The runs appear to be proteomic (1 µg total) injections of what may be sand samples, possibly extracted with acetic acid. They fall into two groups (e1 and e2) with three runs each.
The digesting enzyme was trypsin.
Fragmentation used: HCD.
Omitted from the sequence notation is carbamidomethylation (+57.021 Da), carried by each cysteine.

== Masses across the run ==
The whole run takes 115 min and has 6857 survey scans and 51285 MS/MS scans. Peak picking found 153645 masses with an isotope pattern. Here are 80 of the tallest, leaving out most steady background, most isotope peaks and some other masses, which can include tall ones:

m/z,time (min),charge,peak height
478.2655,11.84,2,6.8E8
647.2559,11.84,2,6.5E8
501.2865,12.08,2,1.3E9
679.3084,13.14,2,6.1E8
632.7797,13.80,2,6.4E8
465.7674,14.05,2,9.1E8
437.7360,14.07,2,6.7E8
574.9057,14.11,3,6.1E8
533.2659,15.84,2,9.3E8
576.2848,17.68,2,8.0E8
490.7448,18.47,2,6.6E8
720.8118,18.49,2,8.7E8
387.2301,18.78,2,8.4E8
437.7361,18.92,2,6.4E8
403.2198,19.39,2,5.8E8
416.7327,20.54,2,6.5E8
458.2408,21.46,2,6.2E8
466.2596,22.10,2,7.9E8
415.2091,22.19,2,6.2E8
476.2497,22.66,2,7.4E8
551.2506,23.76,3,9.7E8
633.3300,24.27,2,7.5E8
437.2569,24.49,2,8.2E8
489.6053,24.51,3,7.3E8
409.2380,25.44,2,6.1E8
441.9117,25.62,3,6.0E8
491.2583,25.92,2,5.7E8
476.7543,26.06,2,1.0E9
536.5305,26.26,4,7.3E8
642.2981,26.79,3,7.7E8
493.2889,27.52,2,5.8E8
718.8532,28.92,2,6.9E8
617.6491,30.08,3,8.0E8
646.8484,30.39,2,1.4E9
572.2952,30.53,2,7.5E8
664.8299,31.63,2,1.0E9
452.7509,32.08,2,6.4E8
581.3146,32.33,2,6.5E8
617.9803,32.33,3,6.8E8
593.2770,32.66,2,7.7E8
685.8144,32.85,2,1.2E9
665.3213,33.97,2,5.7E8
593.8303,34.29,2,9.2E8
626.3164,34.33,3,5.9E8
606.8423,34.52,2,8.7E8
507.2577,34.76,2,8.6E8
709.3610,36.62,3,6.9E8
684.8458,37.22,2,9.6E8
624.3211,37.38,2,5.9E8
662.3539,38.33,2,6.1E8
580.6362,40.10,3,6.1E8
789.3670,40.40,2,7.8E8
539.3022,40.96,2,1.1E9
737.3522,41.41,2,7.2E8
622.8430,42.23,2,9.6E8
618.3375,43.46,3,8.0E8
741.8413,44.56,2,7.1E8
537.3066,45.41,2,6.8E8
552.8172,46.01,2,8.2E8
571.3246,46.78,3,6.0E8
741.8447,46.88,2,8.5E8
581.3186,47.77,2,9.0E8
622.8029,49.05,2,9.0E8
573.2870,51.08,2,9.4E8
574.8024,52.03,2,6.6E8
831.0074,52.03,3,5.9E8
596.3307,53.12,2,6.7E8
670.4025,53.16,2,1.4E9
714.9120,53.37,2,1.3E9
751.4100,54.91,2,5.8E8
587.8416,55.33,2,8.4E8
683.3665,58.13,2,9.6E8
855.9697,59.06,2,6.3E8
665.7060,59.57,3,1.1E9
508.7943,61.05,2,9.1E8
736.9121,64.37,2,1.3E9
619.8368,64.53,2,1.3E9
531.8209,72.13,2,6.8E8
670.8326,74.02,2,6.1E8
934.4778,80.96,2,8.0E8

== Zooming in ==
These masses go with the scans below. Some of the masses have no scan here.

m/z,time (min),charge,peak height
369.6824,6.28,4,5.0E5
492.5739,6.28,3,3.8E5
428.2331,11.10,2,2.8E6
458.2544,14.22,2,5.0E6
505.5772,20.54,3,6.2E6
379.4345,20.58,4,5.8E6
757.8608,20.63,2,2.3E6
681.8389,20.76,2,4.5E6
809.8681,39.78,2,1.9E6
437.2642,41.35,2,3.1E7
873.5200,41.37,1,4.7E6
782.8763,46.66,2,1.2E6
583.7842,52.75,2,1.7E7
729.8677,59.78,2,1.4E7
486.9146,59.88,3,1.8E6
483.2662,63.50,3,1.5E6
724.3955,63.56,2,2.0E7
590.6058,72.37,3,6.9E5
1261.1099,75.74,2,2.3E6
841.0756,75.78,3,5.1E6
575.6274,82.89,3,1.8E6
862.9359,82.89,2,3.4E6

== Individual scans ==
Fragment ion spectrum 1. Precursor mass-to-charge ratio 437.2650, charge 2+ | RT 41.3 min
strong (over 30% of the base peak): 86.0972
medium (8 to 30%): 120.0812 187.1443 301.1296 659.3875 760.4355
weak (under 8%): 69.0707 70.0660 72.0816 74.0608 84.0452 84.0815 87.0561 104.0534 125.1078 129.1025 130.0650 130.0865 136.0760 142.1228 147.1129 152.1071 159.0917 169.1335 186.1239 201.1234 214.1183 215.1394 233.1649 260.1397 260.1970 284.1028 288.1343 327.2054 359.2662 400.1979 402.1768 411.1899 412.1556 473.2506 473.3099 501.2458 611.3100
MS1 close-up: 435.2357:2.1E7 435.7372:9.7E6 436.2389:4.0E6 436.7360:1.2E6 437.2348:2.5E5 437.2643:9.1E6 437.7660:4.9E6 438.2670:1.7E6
Peak identities: [(72.0816, "imm(V)"), (74.0608, "imm(T)"), (84.0815, "imm(K-NH3)"), (86.0972, "imm(L/I)"), (87.0561, "imm(N)"), (129.1025, "y(1)-H2O+"), (130.0865, "y(1)-NH3+"), (147.1129, "y(1)+"), (159.0917, "imm(W)"), (186.1239, "NV-CO internal"), (187.1443, "a(2)+"), (214.1183, "NV internal"), (215.1394, "b(2)+"), (260.1397, "TW-CO internal"), (260.1970, "y(2)+"), (288.1343, "TW internal"), (301.1296, "WN internal"), (327.2054, "NVI internal"), (359.2662, "y(3)+"), (400.1979, "WNV internal"), (402.1768, "TWN internal"), (473.3099, "y(4)+"), (501.2458, "TWNV internal"), (659.3875, "y(5)+"), (760.4355, "y(6)+")]
Likeliest peptide: ITWNVIK - 99%

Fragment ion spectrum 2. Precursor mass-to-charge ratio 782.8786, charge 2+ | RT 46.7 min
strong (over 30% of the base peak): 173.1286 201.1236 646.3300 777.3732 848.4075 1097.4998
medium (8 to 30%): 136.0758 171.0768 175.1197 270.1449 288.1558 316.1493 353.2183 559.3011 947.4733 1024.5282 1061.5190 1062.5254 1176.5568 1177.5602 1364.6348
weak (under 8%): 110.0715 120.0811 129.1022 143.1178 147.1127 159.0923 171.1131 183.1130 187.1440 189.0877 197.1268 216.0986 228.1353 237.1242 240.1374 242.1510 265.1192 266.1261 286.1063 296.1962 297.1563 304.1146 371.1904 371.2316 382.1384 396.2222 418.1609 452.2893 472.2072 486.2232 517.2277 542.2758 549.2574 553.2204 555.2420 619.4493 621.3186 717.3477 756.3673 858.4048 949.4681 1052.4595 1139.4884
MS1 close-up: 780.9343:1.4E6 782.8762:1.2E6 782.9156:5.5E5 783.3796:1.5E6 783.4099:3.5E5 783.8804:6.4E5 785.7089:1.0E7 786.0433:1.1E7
Peak identities: [(143.1178, "VA-CO internal"), (159.0923, "imm(W)"), (171.0768, "ST-H2O internal"), (171.1131, "VA internal"), (173.1286, "a(2)+"), (175.1197, "y(1)+"), (183.1130, "b(2)-H2O+"), (189.0877, "ST internal"), (201.1236, "b(2)+"), (270.1449, "b(3)-H2O+"), (286.1063, "STD-H2O internal"), (288.1558, "b(3)+"), (304.1146, "STD internal"), (371.1904, "b(4)-H2O+"), (418.1609, "STDN internal"), (486.2232, "b(5)-H2O+"), (542.2758, "y(4)-NH3+"), (559.3011, "y(4)+"), (646.3300, "y(5)+"), (717.3477, "b(7)+"), (777.3732, "y(6)+"), (848.4075, "y(7)+"), (947.4733, "y(8)+"), (1061.5190, "y(9)+"), (1062.5254, "y(9)+ isotope"), (1176.5568, "y(10)+"), (1177.5602, "y(10)+ isotope"), (1364.6348, "y(12)+")]
Likeliest peptide: SLSTDNVAMSPWTR - 99%

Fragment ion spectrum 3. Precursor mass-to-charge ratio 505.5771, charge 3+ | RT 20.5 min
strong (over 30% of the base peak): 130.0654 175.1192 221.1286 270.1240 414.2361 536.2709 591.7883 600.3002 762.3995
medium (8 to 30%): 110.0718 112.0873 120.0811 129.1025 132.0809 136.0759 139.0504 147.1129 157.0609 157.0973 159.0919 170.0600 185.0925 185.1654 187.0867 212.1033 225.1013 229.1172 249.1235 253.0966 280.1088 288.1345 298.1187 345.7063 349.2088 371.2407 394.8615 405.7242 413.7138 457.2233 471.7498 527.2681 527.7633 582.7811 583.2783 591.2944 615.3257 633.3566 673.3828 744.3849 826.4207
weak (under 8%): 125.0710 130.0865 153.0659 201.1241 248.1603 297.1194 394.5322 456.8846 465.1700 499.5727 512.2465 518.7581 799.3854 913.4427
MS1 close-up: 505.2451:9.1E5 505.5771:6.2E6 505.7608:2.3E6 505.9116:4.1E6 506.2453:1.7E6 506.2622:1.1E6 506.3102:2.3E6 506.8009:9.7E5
Peak identities: [(110.0718, "imm(H)"), (112.0873, "imm(R-NH3)"), (136.0759, "imm(Y)"), (159.0919, "imm(W)"), (175.1192, "y(1)+"), (288.1345, "a(2)+"), (298.1187, "b(2)-H2O+"), (345.7063, "y(5)++"), (371.2407, "y(3)+"), (405.7242, "y(6)-NH3++"), (414.2361, "y(6)++"), (471.7498, "y(7)++"), (499.5727, "prec-H2O+++"), (527.2681, "y(8)-H2O++"), (527.7633, "y(8)-NH3++"), (536.2709, "y(8)++"), (591.2944, "y(9)-H2O++"), (591.7883, "y(9)-NH3++"), (600.3002, "y(9)++"), (673.3828, "y(5)-NH3+")]
Likeliest peptide: EWQEDHYRPVR - 99%

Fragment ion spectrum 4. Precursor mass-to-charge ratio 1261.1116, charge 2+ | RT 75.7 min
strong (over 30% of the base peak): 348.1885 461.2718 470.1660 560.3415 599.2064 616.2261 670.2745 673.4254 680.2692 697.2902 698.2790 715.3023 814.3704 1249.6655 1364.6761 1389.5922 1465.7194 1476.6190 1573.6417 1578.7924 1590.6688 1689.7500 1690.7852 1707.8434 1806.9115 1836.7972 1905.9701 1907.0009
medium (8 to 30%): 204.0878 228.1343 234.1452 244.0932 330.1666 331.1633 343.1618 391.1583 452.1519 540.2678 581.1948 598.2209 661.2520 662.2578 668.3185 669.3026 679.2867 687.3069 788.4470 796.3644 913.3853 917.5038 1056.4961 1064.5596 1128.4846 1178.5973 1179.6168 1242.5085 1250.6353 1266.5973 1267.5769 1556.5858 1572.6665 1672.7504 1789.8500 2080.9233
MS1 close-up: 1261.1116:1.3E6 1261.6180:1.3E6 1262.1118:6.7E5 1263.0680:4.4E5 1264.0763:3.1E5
Peak identities: [(228.1343, "LN internal"), (234.1452, "y(2)+"), (244.0932, "NE internal"), (330.1666, "LTD internal"), (331.1633, "y(3)-NH3+"), (343.1618, "NEV internal"), (348.1885, "y(3)+"), (391.1583, "NFE internal"), (461.2718, "y(4)+"), (470.1660, "b(7)-NH3+"), (560.3415, "y(5)+"), (598.2209, "b(8)-H2O+"), (599.2064, "b(8)-NH3+"), (673.4254, "y(6)+"), (687.3069, "a(9)+"), (697.2902, "b(9)-H2O+"), (698.2790, "b(9)-NH3+"), (715.3023, "b(9)+"), (788.4470, "y(7)+"), (796.3644, "b(10)-H2O+"), (814.3704, "b(10)+"), (1056.4961, "b(12)+"), (1064.5596, "y(9)+"), (1178.5973, "y(10)+"), (1364.6761, "y(12)+"), (1465.7194, "y(13)+"), (1578.7924, "y(14)+"), (1707.8434, "y(15)+"), (1806.9115, "y(16)+"), (1905.9701, "y(17)+")]
Likeliest peptide: GGGGSGNEVVELTDANFEDLVLNSK - 99%

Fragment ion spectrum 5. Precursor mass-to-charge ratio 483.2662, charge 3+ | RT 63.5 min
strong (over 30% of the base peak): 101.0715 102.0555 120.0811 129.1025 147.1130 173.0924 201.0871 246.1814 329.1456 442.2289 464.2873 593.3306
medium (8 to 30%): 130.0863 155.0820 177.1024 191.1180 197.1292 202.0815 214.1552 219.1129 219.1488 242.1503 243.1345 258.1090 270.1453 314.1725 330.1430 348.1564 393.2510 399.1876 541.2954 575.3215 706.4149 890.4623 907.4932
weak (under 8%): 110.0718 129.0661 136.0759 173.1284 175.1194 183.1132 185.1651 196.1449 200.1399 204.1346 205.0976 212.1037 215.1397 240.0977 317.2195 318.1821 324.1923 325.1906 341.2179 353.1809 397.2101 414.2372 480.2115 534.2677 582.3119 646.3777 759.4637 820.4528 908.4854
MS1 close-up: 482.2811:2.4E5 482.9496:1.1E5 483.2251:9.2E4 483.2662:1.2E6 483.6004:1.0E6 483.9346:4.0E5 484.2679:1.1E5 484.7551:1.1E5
Peak identities: [(101.0715, "imm(Q)"), (102.0555, "imm(E)"), (120.0811, "imm(F)"), (129.1025, "y(1)-H2O+"), (130.0863, "y(1)-NH3+"), (147.1130, "y(1)+"), (173.0924, "a(2)+"), (191.1180, "AF-CO internal"), (197.1292, "y(3)++"), (201.0871, "b(2)+"), (202.0815, "SN internal"), (214.1552, "QL-CO internal"), (215.1397, "LE-CO internal"), (219.1129, "AF internal"), (240.0977, "EQ-H2O internal"), (242.1503, "QL internal"), (243.1345, "LE internal"), (246.1814, "y(2)+"), (258.1090, "EQ internal"), (314.1725, "LEA internal"), (318.1821, "AFV internal"), (329.1456, "b(3)+"), (330.1430, "EAF-H2O internal"), (341.2179, "QLV internal"), (348.1564, "EAF internal"), (393.2510, "y(3)+"), (414.2372, "a(4)+"), (442.2289, "b(4)+"), (464.2873, "y(4)+"), (541.2954, "b(5)+"), (575.3215, "y(5)-H2O+"), (593.3306, "y(5)+"), (706.4149, "y(6)+"), (820.4528, "y(7)+"), (890.4623, "y(8)-NH3+"), (907.4932, "y(8)+")]
Likeliest peptide: AEQLVSNLEAFVK - 99%

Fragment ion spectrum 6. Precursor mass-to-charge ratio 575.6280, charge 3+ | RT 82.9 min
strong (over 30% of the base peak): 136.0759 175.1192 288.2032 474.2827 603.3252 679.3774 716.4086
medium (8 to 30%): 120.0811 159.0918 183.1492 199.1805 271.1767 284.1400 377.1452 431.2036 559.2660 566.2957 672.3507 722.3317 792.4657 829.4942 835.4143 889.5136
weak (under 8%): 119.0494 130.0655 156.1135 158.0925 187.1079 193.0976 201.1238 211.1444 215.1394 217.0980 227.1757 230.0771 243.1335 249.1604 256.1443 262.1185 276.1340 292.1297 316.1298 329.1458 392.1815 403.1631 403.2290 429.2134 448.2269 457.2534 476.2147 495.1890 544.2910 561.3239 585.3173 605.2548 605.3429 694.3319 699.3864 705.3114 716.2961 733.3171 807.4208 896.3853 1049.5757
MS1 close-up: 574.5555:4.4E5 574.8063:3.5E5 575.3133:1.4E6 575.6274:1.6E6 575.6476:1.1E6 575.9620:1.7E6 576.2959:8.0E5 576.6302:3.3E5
Peak identities: [(120.0811, "imm(F)"), (136.0759, "imm(Y)"), (158.0925, "y(1)-NH3+"), (159.0918, "imm(W)"), (175.1192, "y(1)+"), (199.1805, "LL-CO internal"), (215.1394, "LE-CO internal"), (227.1757, "LL internal"), (230.0771, "ND internal"), (243.1335, "LE internal"), (262.1185, "b(2)+"), (271.1767, "y(2)-NH3+"), (288.2032, "y(2)+"), (292.1297, "AGY internal"), (316.1298, "EW internal"), (329.1458, "NDV internal"), (377.1452, "b(3)+"), (429.2134, "LEW internal"), (457.2534, "y(3)-NH3+"), (474.2827, "y(3)+"), (476.2147, "b(4)+"), (585.3173, "y(4)-H2O+"), (603.3252, "y(4)+"), (605.2548, "b(5)+"), (699.3864, "y(5)-NH3+"), (716.2961, "b(7)-NH3+"), (716.4086, "y(5)+"), (733.3171, "b(7)+"), (829.4942, "y(6)+"), (896.3853, "b(8)+"), (1049.5757, "y(8)+")]
Likeliest peptide: FNDVEAGYLLEWIR - 99%

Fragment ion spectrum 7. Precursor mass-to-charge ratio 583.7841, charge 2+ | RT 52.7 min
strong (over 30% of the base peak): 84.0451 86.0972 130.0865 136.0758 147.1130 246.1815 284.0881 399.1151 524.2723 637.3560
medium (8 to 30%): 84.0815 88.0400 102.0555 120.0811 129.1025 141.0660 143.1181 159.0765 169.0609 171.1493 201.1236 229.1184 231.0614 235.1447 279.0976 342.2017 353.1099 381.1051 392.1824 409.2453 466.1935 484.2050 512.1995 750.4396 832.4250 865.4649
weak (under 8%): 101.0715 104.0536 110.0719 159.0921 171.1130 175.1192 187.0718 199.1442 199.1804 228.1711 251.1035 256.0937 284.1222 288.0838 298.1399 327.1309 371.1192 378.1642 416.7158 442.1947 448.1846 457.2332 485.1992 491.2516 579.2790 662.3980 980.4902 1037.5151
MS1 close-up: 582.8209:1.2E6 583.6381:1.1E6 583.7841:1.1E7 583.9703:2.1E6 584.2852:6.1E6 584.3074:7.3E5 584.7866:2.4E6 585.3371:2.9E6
Peak identities: [(84.0451, "imm(E-H2O)"), (84.0815, "imm(K-NH3)"), (86.0972, "imm(L/I)"), (88.0400, "imm(D)"), (102.0555, "a(1)+"), (129.1025, "y(1)-H2O+"), (130.0865, "y(1)-NH3+"), (136.0758, "imm(Y)"), (147.1130, "y(1)+"), (159.0765, "a(2)+"), (169.0609, "b(2)-H2O+"), (187.0718, "b(2)+"), (201.1236, "DL-CO internal"), (228.1711, "y(2)-H2O+"), (229.1184, "DL internal"), (231.0614, "DD internal"), (246.1815, "y(2)+"), (251.1035, "DY-CO internal"), (279.0976, "DY internal"), (284.0881, "b(3)-H2O+"), (288.0838, "GDD internal"), (342.2017, "DLL internal"), (378.1642, "DYV internal"), (392.1824, "LDY internal"), (399.1151, "b(4)-H2O+"), (409.2453, "y(3)+"), (457.2332, "DDLL internal"), (491.2516, "LDYV internal"), (512.1995, "b(5)-H2O+"), (524.2723, "y(4)+"), (637.3560, "y(5)+"), (750.4396, "y(6)+"), (865.4649, "y(7)+"), (980.4902, "y(8)+"), (1037.5151, "y(9)+")]
Likeliest peptide: EGDDLLDYVK - 99%

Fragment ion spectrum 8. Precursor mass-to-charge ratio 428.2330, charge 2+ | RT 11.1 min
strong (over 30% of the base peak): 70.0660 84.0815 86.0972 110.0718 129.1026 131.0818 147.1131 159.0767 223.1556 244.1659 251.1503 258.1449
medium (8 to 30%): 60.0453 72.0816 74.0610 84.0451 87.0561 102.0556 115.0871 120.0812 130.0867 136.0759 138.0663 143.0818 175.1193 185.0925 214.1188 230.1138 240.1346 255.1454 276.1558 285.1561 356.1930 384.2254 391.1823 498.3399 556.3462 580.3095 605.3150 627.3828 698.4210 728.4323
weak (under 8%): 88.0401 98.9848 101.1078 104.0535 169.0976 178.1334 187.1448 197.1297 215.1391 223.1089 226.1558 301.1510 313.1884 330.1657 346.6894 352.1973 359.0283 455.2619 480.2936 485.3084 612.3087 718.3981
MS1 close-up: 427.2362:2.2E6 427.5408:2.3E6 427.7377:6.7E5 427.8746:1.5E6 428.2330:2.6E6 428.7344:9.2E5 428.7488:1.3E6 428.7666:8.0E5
Peak identities: [(74.0610, "imm(T)"), (84.0451, "imm(E-H2O)"), (84.0815, "imm(K-NH3)"), (86.0972, "imm(L/I)"), (88.0401, "imm(D)"), (101.1078, "imm(K)"), (102.0556, "imm(E)"), (110.0718, "imm(H)"), (129.1026, "y(1)-H2O+"), (130.0867, "y(1)-NH3+"), (147.1131, "y(1)+"), (223.1556, "a(2)+"), (251.1503, "b(2)+"), (258.1449, "y(2)-H2O+"), (276.1558, "y(2)+"), (330.1657, "TID internal"), (352.1973, "b(3)+"), (391.1823, "y(3)+"), (580.3095, "b(5)+"), (605.3150, "y(5)+"), (718.3981, "y(6)+")]
Likeliest peptide: HLTIDEK - 99%

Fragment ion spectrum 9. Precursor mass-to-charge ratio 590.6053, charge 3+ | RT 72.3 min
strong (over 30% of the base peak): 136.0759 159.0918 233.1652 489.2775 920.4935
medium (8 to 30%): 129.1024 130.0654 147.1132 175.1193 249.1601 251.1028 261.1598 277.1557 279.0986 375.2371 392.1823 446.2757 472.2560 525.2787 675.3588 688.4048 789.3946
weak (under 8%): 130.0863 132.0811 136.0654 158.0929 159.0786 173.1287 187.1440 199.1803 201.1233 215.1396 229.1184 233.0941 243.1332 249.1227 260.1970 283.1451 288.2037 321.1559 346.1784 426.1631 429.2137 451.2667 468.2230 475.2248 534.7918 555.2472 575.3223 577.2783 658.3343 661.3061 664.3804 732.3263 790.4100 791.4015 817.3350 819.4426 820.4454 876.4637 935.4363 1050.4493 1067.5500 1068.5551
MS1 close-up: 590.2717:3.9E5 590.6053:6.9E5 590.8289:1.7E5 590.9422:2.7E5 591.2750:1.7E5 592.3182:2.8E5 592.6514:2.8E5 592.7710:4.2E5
Peak identities: [(136.0759, "imm(Y)"), (158.0929, "y(1)-NH3+"), (159.0918, "imm(W)"), (173.1287, "SL-CO internal"), (175.1193, "y(1)+"), (201.1233, "SL internal"), (229.1184, "LD internal"), (249.1601, "a(2)+"), (251.1028, "DY-CO internal"), (277.1557, "b(2)+"), (279.0986, "DY internal"), (288.2037, "y(2)+"), (375.2371, "y(3)+"), (392.1823, "b(3)+"), (468.2230, "y(7)-NH3++"), (472.2560, "y(4)-NH3+"), (489.2775, "y(4)+"), (555.2472, "b(4)+"), (658.3343, "y(5)-NH3+"), (675.3588, "y(5)+"), (789.3946, "y(6)+"), (817.3350, "b(6)+"), (935.4363, "y(7)-NH3+")]
Likeliest peptide: YLDYFDYNWNSLR via the M+1 peak - 99%

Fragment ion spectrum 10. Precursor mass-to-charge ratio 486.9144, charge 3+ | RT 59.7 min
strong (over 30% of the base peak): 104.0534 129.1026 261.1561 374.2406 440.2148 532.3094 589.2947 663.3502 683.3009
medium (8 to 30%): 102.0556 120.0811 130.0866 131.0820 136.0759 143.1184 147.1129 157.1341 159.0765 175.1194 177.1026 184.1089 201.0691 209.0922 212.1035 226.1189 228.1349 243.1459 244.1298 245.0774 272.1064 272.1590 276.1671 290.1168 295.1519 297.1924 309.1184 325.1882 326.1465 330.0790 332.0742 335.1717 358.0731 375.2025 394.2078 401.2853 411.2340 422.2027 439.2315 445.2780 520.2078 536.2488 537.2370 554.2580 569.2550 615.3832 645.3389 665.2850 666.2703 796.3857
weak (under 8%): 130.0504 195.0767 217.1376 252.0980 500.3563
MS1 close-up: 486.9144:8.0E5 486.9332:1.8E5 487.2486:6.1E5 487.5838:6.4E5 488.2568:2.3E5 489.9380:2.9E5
Peak identities: [(102.0556, "imm(E)"), (104.0534, "imm(M)"), (129.1026, "y(1)-H2O+"), (130.0866, "y(1)-NH3+"), (131.0820, "y(2)++"), (147.1129, "y(1)+"), (159.0765, "SA internal"), (184.1089, "a(2)+"), (195.0767, "b(2)-NH3+"), (212.1035, "b(2)+"), (228.1349, "IN internal"), (243.1459, "y(2)-H2O+"), (244.1298, "y(2)-NH3+"), (245.0774, "DE internal"), (252.0980, "b(3)-NH3+"), (261.1561, "y(2)+"), (272.1064, "MSA-H2O internal"), (272.1590, "SAI internal"), (290.1168, "MSA internal"), (309.1184, "b(4)-NH3+"), (325.1882, "PGGI internal"), (326.1465, "b(4)+"), (374.2406, "y(3)+"), (411.2340, "a(5)+"), (422.2027, "b(5)-NH3+"), (439.2315, "b(5)+"), (440.2148, "PGGID internal"), (445.2780, "y(4)+"), (532.3094, "y(5)+"), (536.2488, "b(6)-H2O+"), (537.2370, "b(6)-NH3+"), (554.2580, "b(6)+"), (569.2550, "PGGIDE internal"), (645.3389, "y(6)-H2O+"), (663.3502, "y(6)+"), (665.2850, "b(7)-H2O+"), (666.2703, "b(7)-NH3+"), (683.3009, "b(7)+"), (796.3857, "b(8)+")]
Likeliest peptide: NPGGIDEIMSAINK - 99%

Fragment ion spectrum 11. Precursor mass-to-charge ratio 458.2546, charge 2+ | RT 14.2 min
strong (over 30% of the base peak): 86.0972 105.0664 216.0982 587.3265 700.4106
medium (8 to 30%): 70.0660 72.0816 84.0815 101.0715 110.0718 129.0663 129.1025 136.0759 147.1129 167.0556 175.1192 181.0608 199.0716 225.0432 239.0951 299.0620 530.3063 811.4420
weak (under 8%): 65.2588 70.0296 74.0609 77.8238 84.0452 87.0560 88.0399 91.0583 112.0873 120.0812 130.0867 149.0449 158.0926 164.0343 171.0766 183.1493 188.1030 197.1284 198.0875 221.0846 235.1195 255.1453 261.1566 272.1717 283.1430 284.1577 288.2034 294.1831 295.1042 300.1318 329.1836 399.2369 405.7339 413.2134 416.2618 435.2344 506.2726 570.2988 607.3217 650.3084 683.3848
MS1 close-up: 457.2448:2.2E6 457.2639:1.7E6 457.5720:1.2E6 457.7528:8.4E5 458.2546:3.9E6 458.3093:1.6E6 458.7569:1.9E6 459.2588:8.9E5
Peak identities: [(84.0452, "imm(Q-NH3)"), (86.0972, "imm(L/I)"), (87.0560, "imm(N)"), (101.0715, "imm(Q)"), (112.0873, "imm(R-NH3)"), (158.0926, "y(1)-NH3+"), (175.1192, "y(1)+"), (188.1030, "a(2)+"), (198.0875, "b(2)-H2O+"), (199.0716, "b(2)-NH3+"), (216.0982, "b(2)+"), (288.2034, "y(2)+"), (300.1318, "GNQ internal"), (329.1836, "b(3)+"), (399.2369, "y(3)-NH3+"), (413.2134, "QIGN internal"), (416.2618, "y(3)+"), (530.3063, "y(4)+"), (570.2988, "y(5)-NH3+"), (587.3265, "y(5)+"), (683.3848, "y(6)-NH3+"), (700.4106, "y(6)+"), (811.4420, "y(7)-NH3+")]
Likeliest peptide: SQIGNQLR - 99%

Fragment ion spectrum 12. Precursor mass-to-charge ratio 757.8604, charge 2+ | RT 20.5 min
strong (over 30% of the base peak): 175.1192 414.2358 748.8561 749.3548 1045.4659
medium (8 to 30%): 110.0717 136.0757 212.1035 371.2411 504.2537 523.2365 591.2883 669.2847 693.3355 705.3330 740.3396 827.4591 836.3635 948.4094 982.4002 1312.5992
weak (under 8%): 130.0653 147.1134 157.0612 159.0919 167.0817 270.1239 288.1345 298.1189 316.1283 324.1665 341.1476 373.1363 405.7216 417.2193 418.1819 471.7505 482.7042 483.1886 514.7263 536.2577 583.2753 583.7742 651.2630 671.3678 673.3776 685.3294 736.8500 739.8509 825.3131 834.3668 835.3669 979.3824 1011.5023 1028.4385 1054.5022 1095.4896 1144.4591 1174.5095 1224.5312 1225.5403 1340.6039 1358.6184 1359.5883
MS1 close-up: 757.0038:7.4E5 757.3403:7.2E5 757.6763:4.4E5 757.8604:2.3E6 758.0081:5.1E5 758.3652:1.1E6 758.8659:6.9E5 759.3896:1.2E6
The same neutral mass as scan 3, at another charge and at about the same time. The peaks in common include scan 3's y(1)+, y(3)+, y(6)++ and y(7)++.
Peak identities: [(110.0717, "imm(H)"), (136.0757, "imm(Y)"), (159.0919, "imm(W)"), (175.1192, "y(1)+"), (288.1345, "a(2)+"), (298.1189, "b(2)-H2O+"), (316.1283, "b(2)+"), (371.2411, "y(3)+"), (373.1363, "QED internal"), (405.7216, "y(6)-NH3++"), (414.2358, "y(6)++"), (471.7505, "y(7)++"), (591.2883, "y(9)-H2O++"), (673.3776, "y(5)-NH3+"), (693.3355, "y(10)++"), (748.8561, "prec-H2O++"), (749.3548, "prec-NH3++"), (825.3131, "b(6)+"), (827.4591, "y(6)+"), (1054.5022, "y(8)-NH3+"), (1144.4591, "b(8)+"), (1312.5992, "a(10)+"), (1340.6039, "b(10)+")]
Likeliest peptide: EWQEDHYRPVR - 99%

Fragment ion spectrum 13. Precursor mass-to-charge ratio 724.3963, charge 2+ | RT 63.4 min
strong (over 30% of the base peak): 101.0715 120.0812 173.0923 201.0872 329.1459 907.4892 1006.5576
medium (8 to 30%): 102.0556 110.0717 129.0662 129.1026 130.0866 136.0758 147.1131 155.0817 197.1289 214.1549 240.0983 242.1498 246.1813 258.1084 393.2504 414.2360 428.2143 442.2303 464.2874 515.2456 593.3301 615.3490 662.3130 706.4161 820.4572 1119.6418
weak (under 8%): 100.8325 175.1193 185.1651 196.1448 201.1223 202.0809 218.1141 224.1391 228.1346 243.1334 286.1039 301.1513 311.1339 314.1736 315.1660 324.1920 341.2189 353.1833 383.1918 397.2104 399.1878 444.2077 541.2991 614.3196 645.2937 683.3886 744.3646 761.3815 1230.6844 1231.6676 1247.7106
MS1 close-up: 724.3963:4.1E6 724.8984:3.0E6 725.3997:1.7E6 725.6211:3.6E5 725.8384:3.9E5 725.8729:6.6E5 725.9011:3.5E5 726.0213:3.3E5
The same neutral mass as scan 5, in a different charge state and at about the same time. Shared peaks include that scan's y(1)+, y(2)+, y(3)+, y(4)+, y(5)+, y(6)+, y(7)+ and y(8)+.
Peak identities: [(101.0715, "imm(Q)"), (102.0556, "imm(E)"), (120.0812, "imm(F)"), (129.1026, "y(1)-H2O+"), (130.0866, "y(1)-NH3+"), (147.1131, "y(1)+"), (173.0923, "a(2)+"), (201.0872, "b(2)+"), (202.0809, "SN internal"), (214.1549, "QL-CO internal"), (228.1346, "NL internal"), (240.0983, "EQ-H2O internal"), (242.1498, "QL internal"), (243.1334, "LE internal"), (246.1813, "y(2)+"), (258.1084, "EQ internal"), (301.1513, "a(3)+"), (311.1339, "b(3)-H2O+"), (314.1736, "LEA internal"), (315.1660, "SNL internal"), (329.1459, "b(3)+"), (341.2189, "QLV internal"), (393.2504, "y(3)+"), (414.2360, "a(4)+"), (428.2143, "NLEA internal"), (442.2303, "b(4)+"), (444.2077, "SNLE internal"), (464.2874, "y(4)+"), (541.2991, "b(5)+"), (593.3301, "y(5)+"), (615.3490, "y(11)-H2O++"), (706.4161, "y(6)+"), (820.4572, "y(7)+"), (907.4892, "y(8)+"), (1006.5576, "y(9)+"), (1119.6418, "y(10)+"), (1230.6844, "y(11)-NH3+"), (1247.7106, "y(11)+")]
Likeliest peptide: AEQLVSNLEAFVK - 99%

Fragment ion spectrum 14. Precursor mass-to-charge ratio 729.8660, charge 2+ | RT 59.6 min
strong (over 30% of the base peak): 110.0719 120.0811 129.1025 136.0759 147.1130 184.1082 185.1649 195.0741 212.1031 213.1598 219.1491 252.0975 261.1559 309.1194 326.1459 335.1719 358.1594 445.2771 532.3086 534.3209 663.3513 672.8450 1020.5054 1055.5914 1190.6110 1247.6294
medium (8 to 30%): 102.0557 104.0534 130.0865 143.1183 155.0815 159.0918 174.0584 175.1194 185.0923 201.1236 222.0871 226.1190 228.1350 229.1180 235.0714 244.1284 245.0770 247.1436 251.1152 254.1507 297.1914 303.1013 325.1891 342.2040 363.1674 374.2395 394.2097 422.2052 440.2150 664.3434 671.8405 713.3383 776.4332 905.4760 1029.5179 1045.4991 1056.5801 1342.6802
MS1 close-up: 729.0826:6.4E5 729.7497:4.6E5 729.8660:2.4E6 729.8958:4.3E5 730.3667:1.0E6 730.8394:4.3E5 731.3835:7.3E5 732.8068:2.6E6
The same neutral mass as scan 10, in a different charge state and at about the same time. Recurring here: that scan's b(2)+, b(4)+, y(1)+, y(2)+, y(3)+, y(4)+, y(5)+ and y(6)+.
Peak identities: [(102.0557, "imm(E)"), (104.0534, "imm(M)"), (129.1025, "y(1)-H2O+"), (130.0865, "y(1)-NH3+"), (147.1130, "y(1)+"), (155.0815, "PG internal"), (184.1082, "a(2)+"), (195.0741, "b(2)-NH3+"), (201.1236, "ID-CO internal"), (212.1031, "b(2)+"), (228.1350, "IN internal"), (229.1180, "ID internal"), (244.1284, "y(2)-NH3+"), (245.0770, "DE internal"), (251.1152, "b(3)-H2O+"), (252.0975, "b(3)-NH3+"), (261.1559, "y(2)+"), (309.1194, "b(4)-NH3+"), (325.1891, "PGGI internal"), (326.1459, "b(4)+"), (358.1594, "IDE internal"), (374.2395, "y(3)+"), (422.2052, "b(5)-NH3+"), (440.2150, "PGGID internal"), (445.2771, "y(4)+"), (532.3086, "y(5)+"), (663.3513, "y(6)+"), (672.8450, "y(13)++"), (776.4332, "y(7)+"), (905.4760, "y(8)+"), (1020.5054, "y(9)+"), (1190.6110, "y(11)+"), (1247.6294, "y(12)+")]
Likeliest peptide: NPGGIDEIMSAINK - 99%

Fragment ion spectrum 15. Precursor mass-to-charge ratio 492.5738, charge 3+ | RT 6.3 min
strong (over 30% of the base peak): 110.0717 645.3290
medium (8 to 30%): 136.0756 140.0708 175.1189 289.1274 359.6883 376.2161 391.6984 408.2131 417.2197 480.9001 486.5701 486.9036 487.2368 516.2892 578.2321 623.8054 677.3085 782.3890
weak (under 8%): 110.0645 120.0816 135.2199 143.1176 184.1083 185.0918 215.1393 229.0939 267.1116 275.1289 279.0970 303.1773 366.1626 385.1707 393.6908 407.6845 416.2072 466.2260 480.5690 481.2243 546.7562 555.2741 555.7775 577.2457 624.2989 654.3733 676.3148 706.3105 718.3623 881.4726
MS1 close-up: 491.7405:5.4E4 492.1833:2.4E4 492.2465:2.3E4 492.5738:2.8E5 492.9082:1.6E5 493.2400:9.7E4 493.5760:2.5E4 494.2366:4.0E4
Peak identities: [(110.0717, "imm(H)"), (175.1189, "y(1)+"), (229.0939, "NN internal"), (289.1274, "b(5)-H2O++"), (303.1773, "y(2)+"), (391.6984, "y(6)++"), (407.6845, "b(7)-NH3++"), (416.2072, "y(10)+++"), (417.2197, "y(3)+"), (486.5701, "prec-H2O+++"), (486.9036, "prec-NH3+++"), (487.2368, "prec-NH3+++ isotope"), (516.2892, "y(4)+"), (555.2741, "y(9)++"), (555.7775, "y(9)++ isotope"), (577.2457, "b(5)-H2O+"), (578.2321, "b(5)-NH3+"), (623.8054, "y(10)++"), (645.3290, "y(5)+"), (676.3148, "b(6)-H2O+"), (782.3890, "y(6)+")]
Likeliest peptide: QTHNNVHEVNQR - 99%

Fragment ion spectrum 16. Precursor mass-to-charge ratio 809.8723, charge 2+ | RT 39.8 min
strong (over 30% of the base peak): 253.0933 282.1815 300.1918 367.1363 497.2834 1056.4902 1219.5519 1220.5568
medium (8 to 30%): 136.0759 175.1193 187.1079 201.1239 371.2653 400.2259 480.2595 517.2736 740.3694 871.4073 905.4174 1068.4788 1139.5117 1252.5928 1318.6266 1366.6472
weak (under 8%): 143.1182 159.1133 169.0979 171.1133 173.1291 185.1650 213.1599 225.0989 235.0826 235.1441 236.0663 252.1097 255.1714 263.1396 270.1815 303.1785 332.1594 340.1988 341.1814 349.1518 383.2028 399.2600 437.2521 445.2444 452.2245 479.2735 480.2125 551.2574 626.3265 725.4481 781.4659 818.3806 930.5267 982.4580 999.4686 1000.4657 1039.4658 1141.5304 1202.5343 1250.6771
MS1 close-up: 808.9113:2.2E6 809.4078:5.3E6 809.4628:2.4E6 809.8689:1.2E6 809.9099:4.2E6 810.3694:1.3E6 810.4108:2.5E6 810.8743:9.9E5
Peak identities: [(136.0759, "imm(Y)"), (175.1193, "y(1)+"), (225.0989, "a(2)+"), (235.0826, "b(2)-H2O+"), (253.0933, "b(2)+"), (349.1518, "b(6)-NH3++"), (367.1363, "b(3)+"), (517.2736, "y(4)+"), (551.2574, "b(5)+"), (818.3806, "y(6)+"), (905.4174, "y(7)+"), (1068.4788, "y(8)+"), (1139.5117, "y(9)+"), (1252.5928, "y(10)+"), (1366.6472, "y(11)+")]
Likeliest peptide: DHNIAYSWDNVER - 90%
Likely co-fragmented peptide: VSLVYGQMNEPPGAR (2+), giving b(2)+ 187.1079, b(3)+ 300.1918, y(3)+ 303.1785, b(4)+ 399.2600, y(5)+ 497.2834, y(6)+ 626.3265, y(7)+ 740.3694, y(8)+ 871.4073, y(9)+ 999.4686, y(10)+ 1056.4902, y(11)+ 1219.5519, y(12)+ 1318.6266

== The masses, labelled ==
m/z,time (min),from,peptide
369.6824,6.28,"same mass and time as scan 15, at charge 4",QTHNNVHEVNQR
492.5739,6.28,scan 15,QTHNNVHEVNQR
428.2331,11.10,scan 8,HLTIDEK
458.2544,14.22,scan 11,SQIGNQLR
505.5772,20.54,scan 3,EWQEDHYRPVR
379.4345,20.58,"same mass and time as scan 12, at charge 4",EWQEDHYRPVR
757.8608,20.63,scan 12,EWQEDHYRPVR
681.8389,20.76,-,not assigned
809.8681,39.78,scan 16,DHNIAYSWDNVER
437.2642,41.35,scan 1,ITWNVIK
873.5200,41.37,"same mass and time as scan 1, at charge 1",ITWNVIK
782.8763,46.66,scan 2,SLSTDNVAMSPWTR
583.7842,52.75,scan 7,EGDDLLDYVK
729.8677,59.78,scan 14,NPGGIDEIMSAINK
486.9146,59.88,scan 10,NPGGIDEIMSAINK
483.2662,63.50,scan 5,AEQLVSNLEAFVK
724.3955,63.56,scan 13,AEQLVSNLEAFVK
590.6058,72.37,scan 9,YLDYFDYNWNSLR via the M+1 peak
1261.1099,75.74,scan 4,GGGGSGNEVVELTDANFEDLVLNSK
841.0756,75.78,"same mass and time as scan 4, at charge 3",GGGGSGNEVVELTDANFEDLVLNSK
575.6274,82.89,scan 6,FNDVEAGYLLEWIR
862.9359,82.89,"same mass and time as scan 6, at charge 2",FNDVEAGYLLEWIR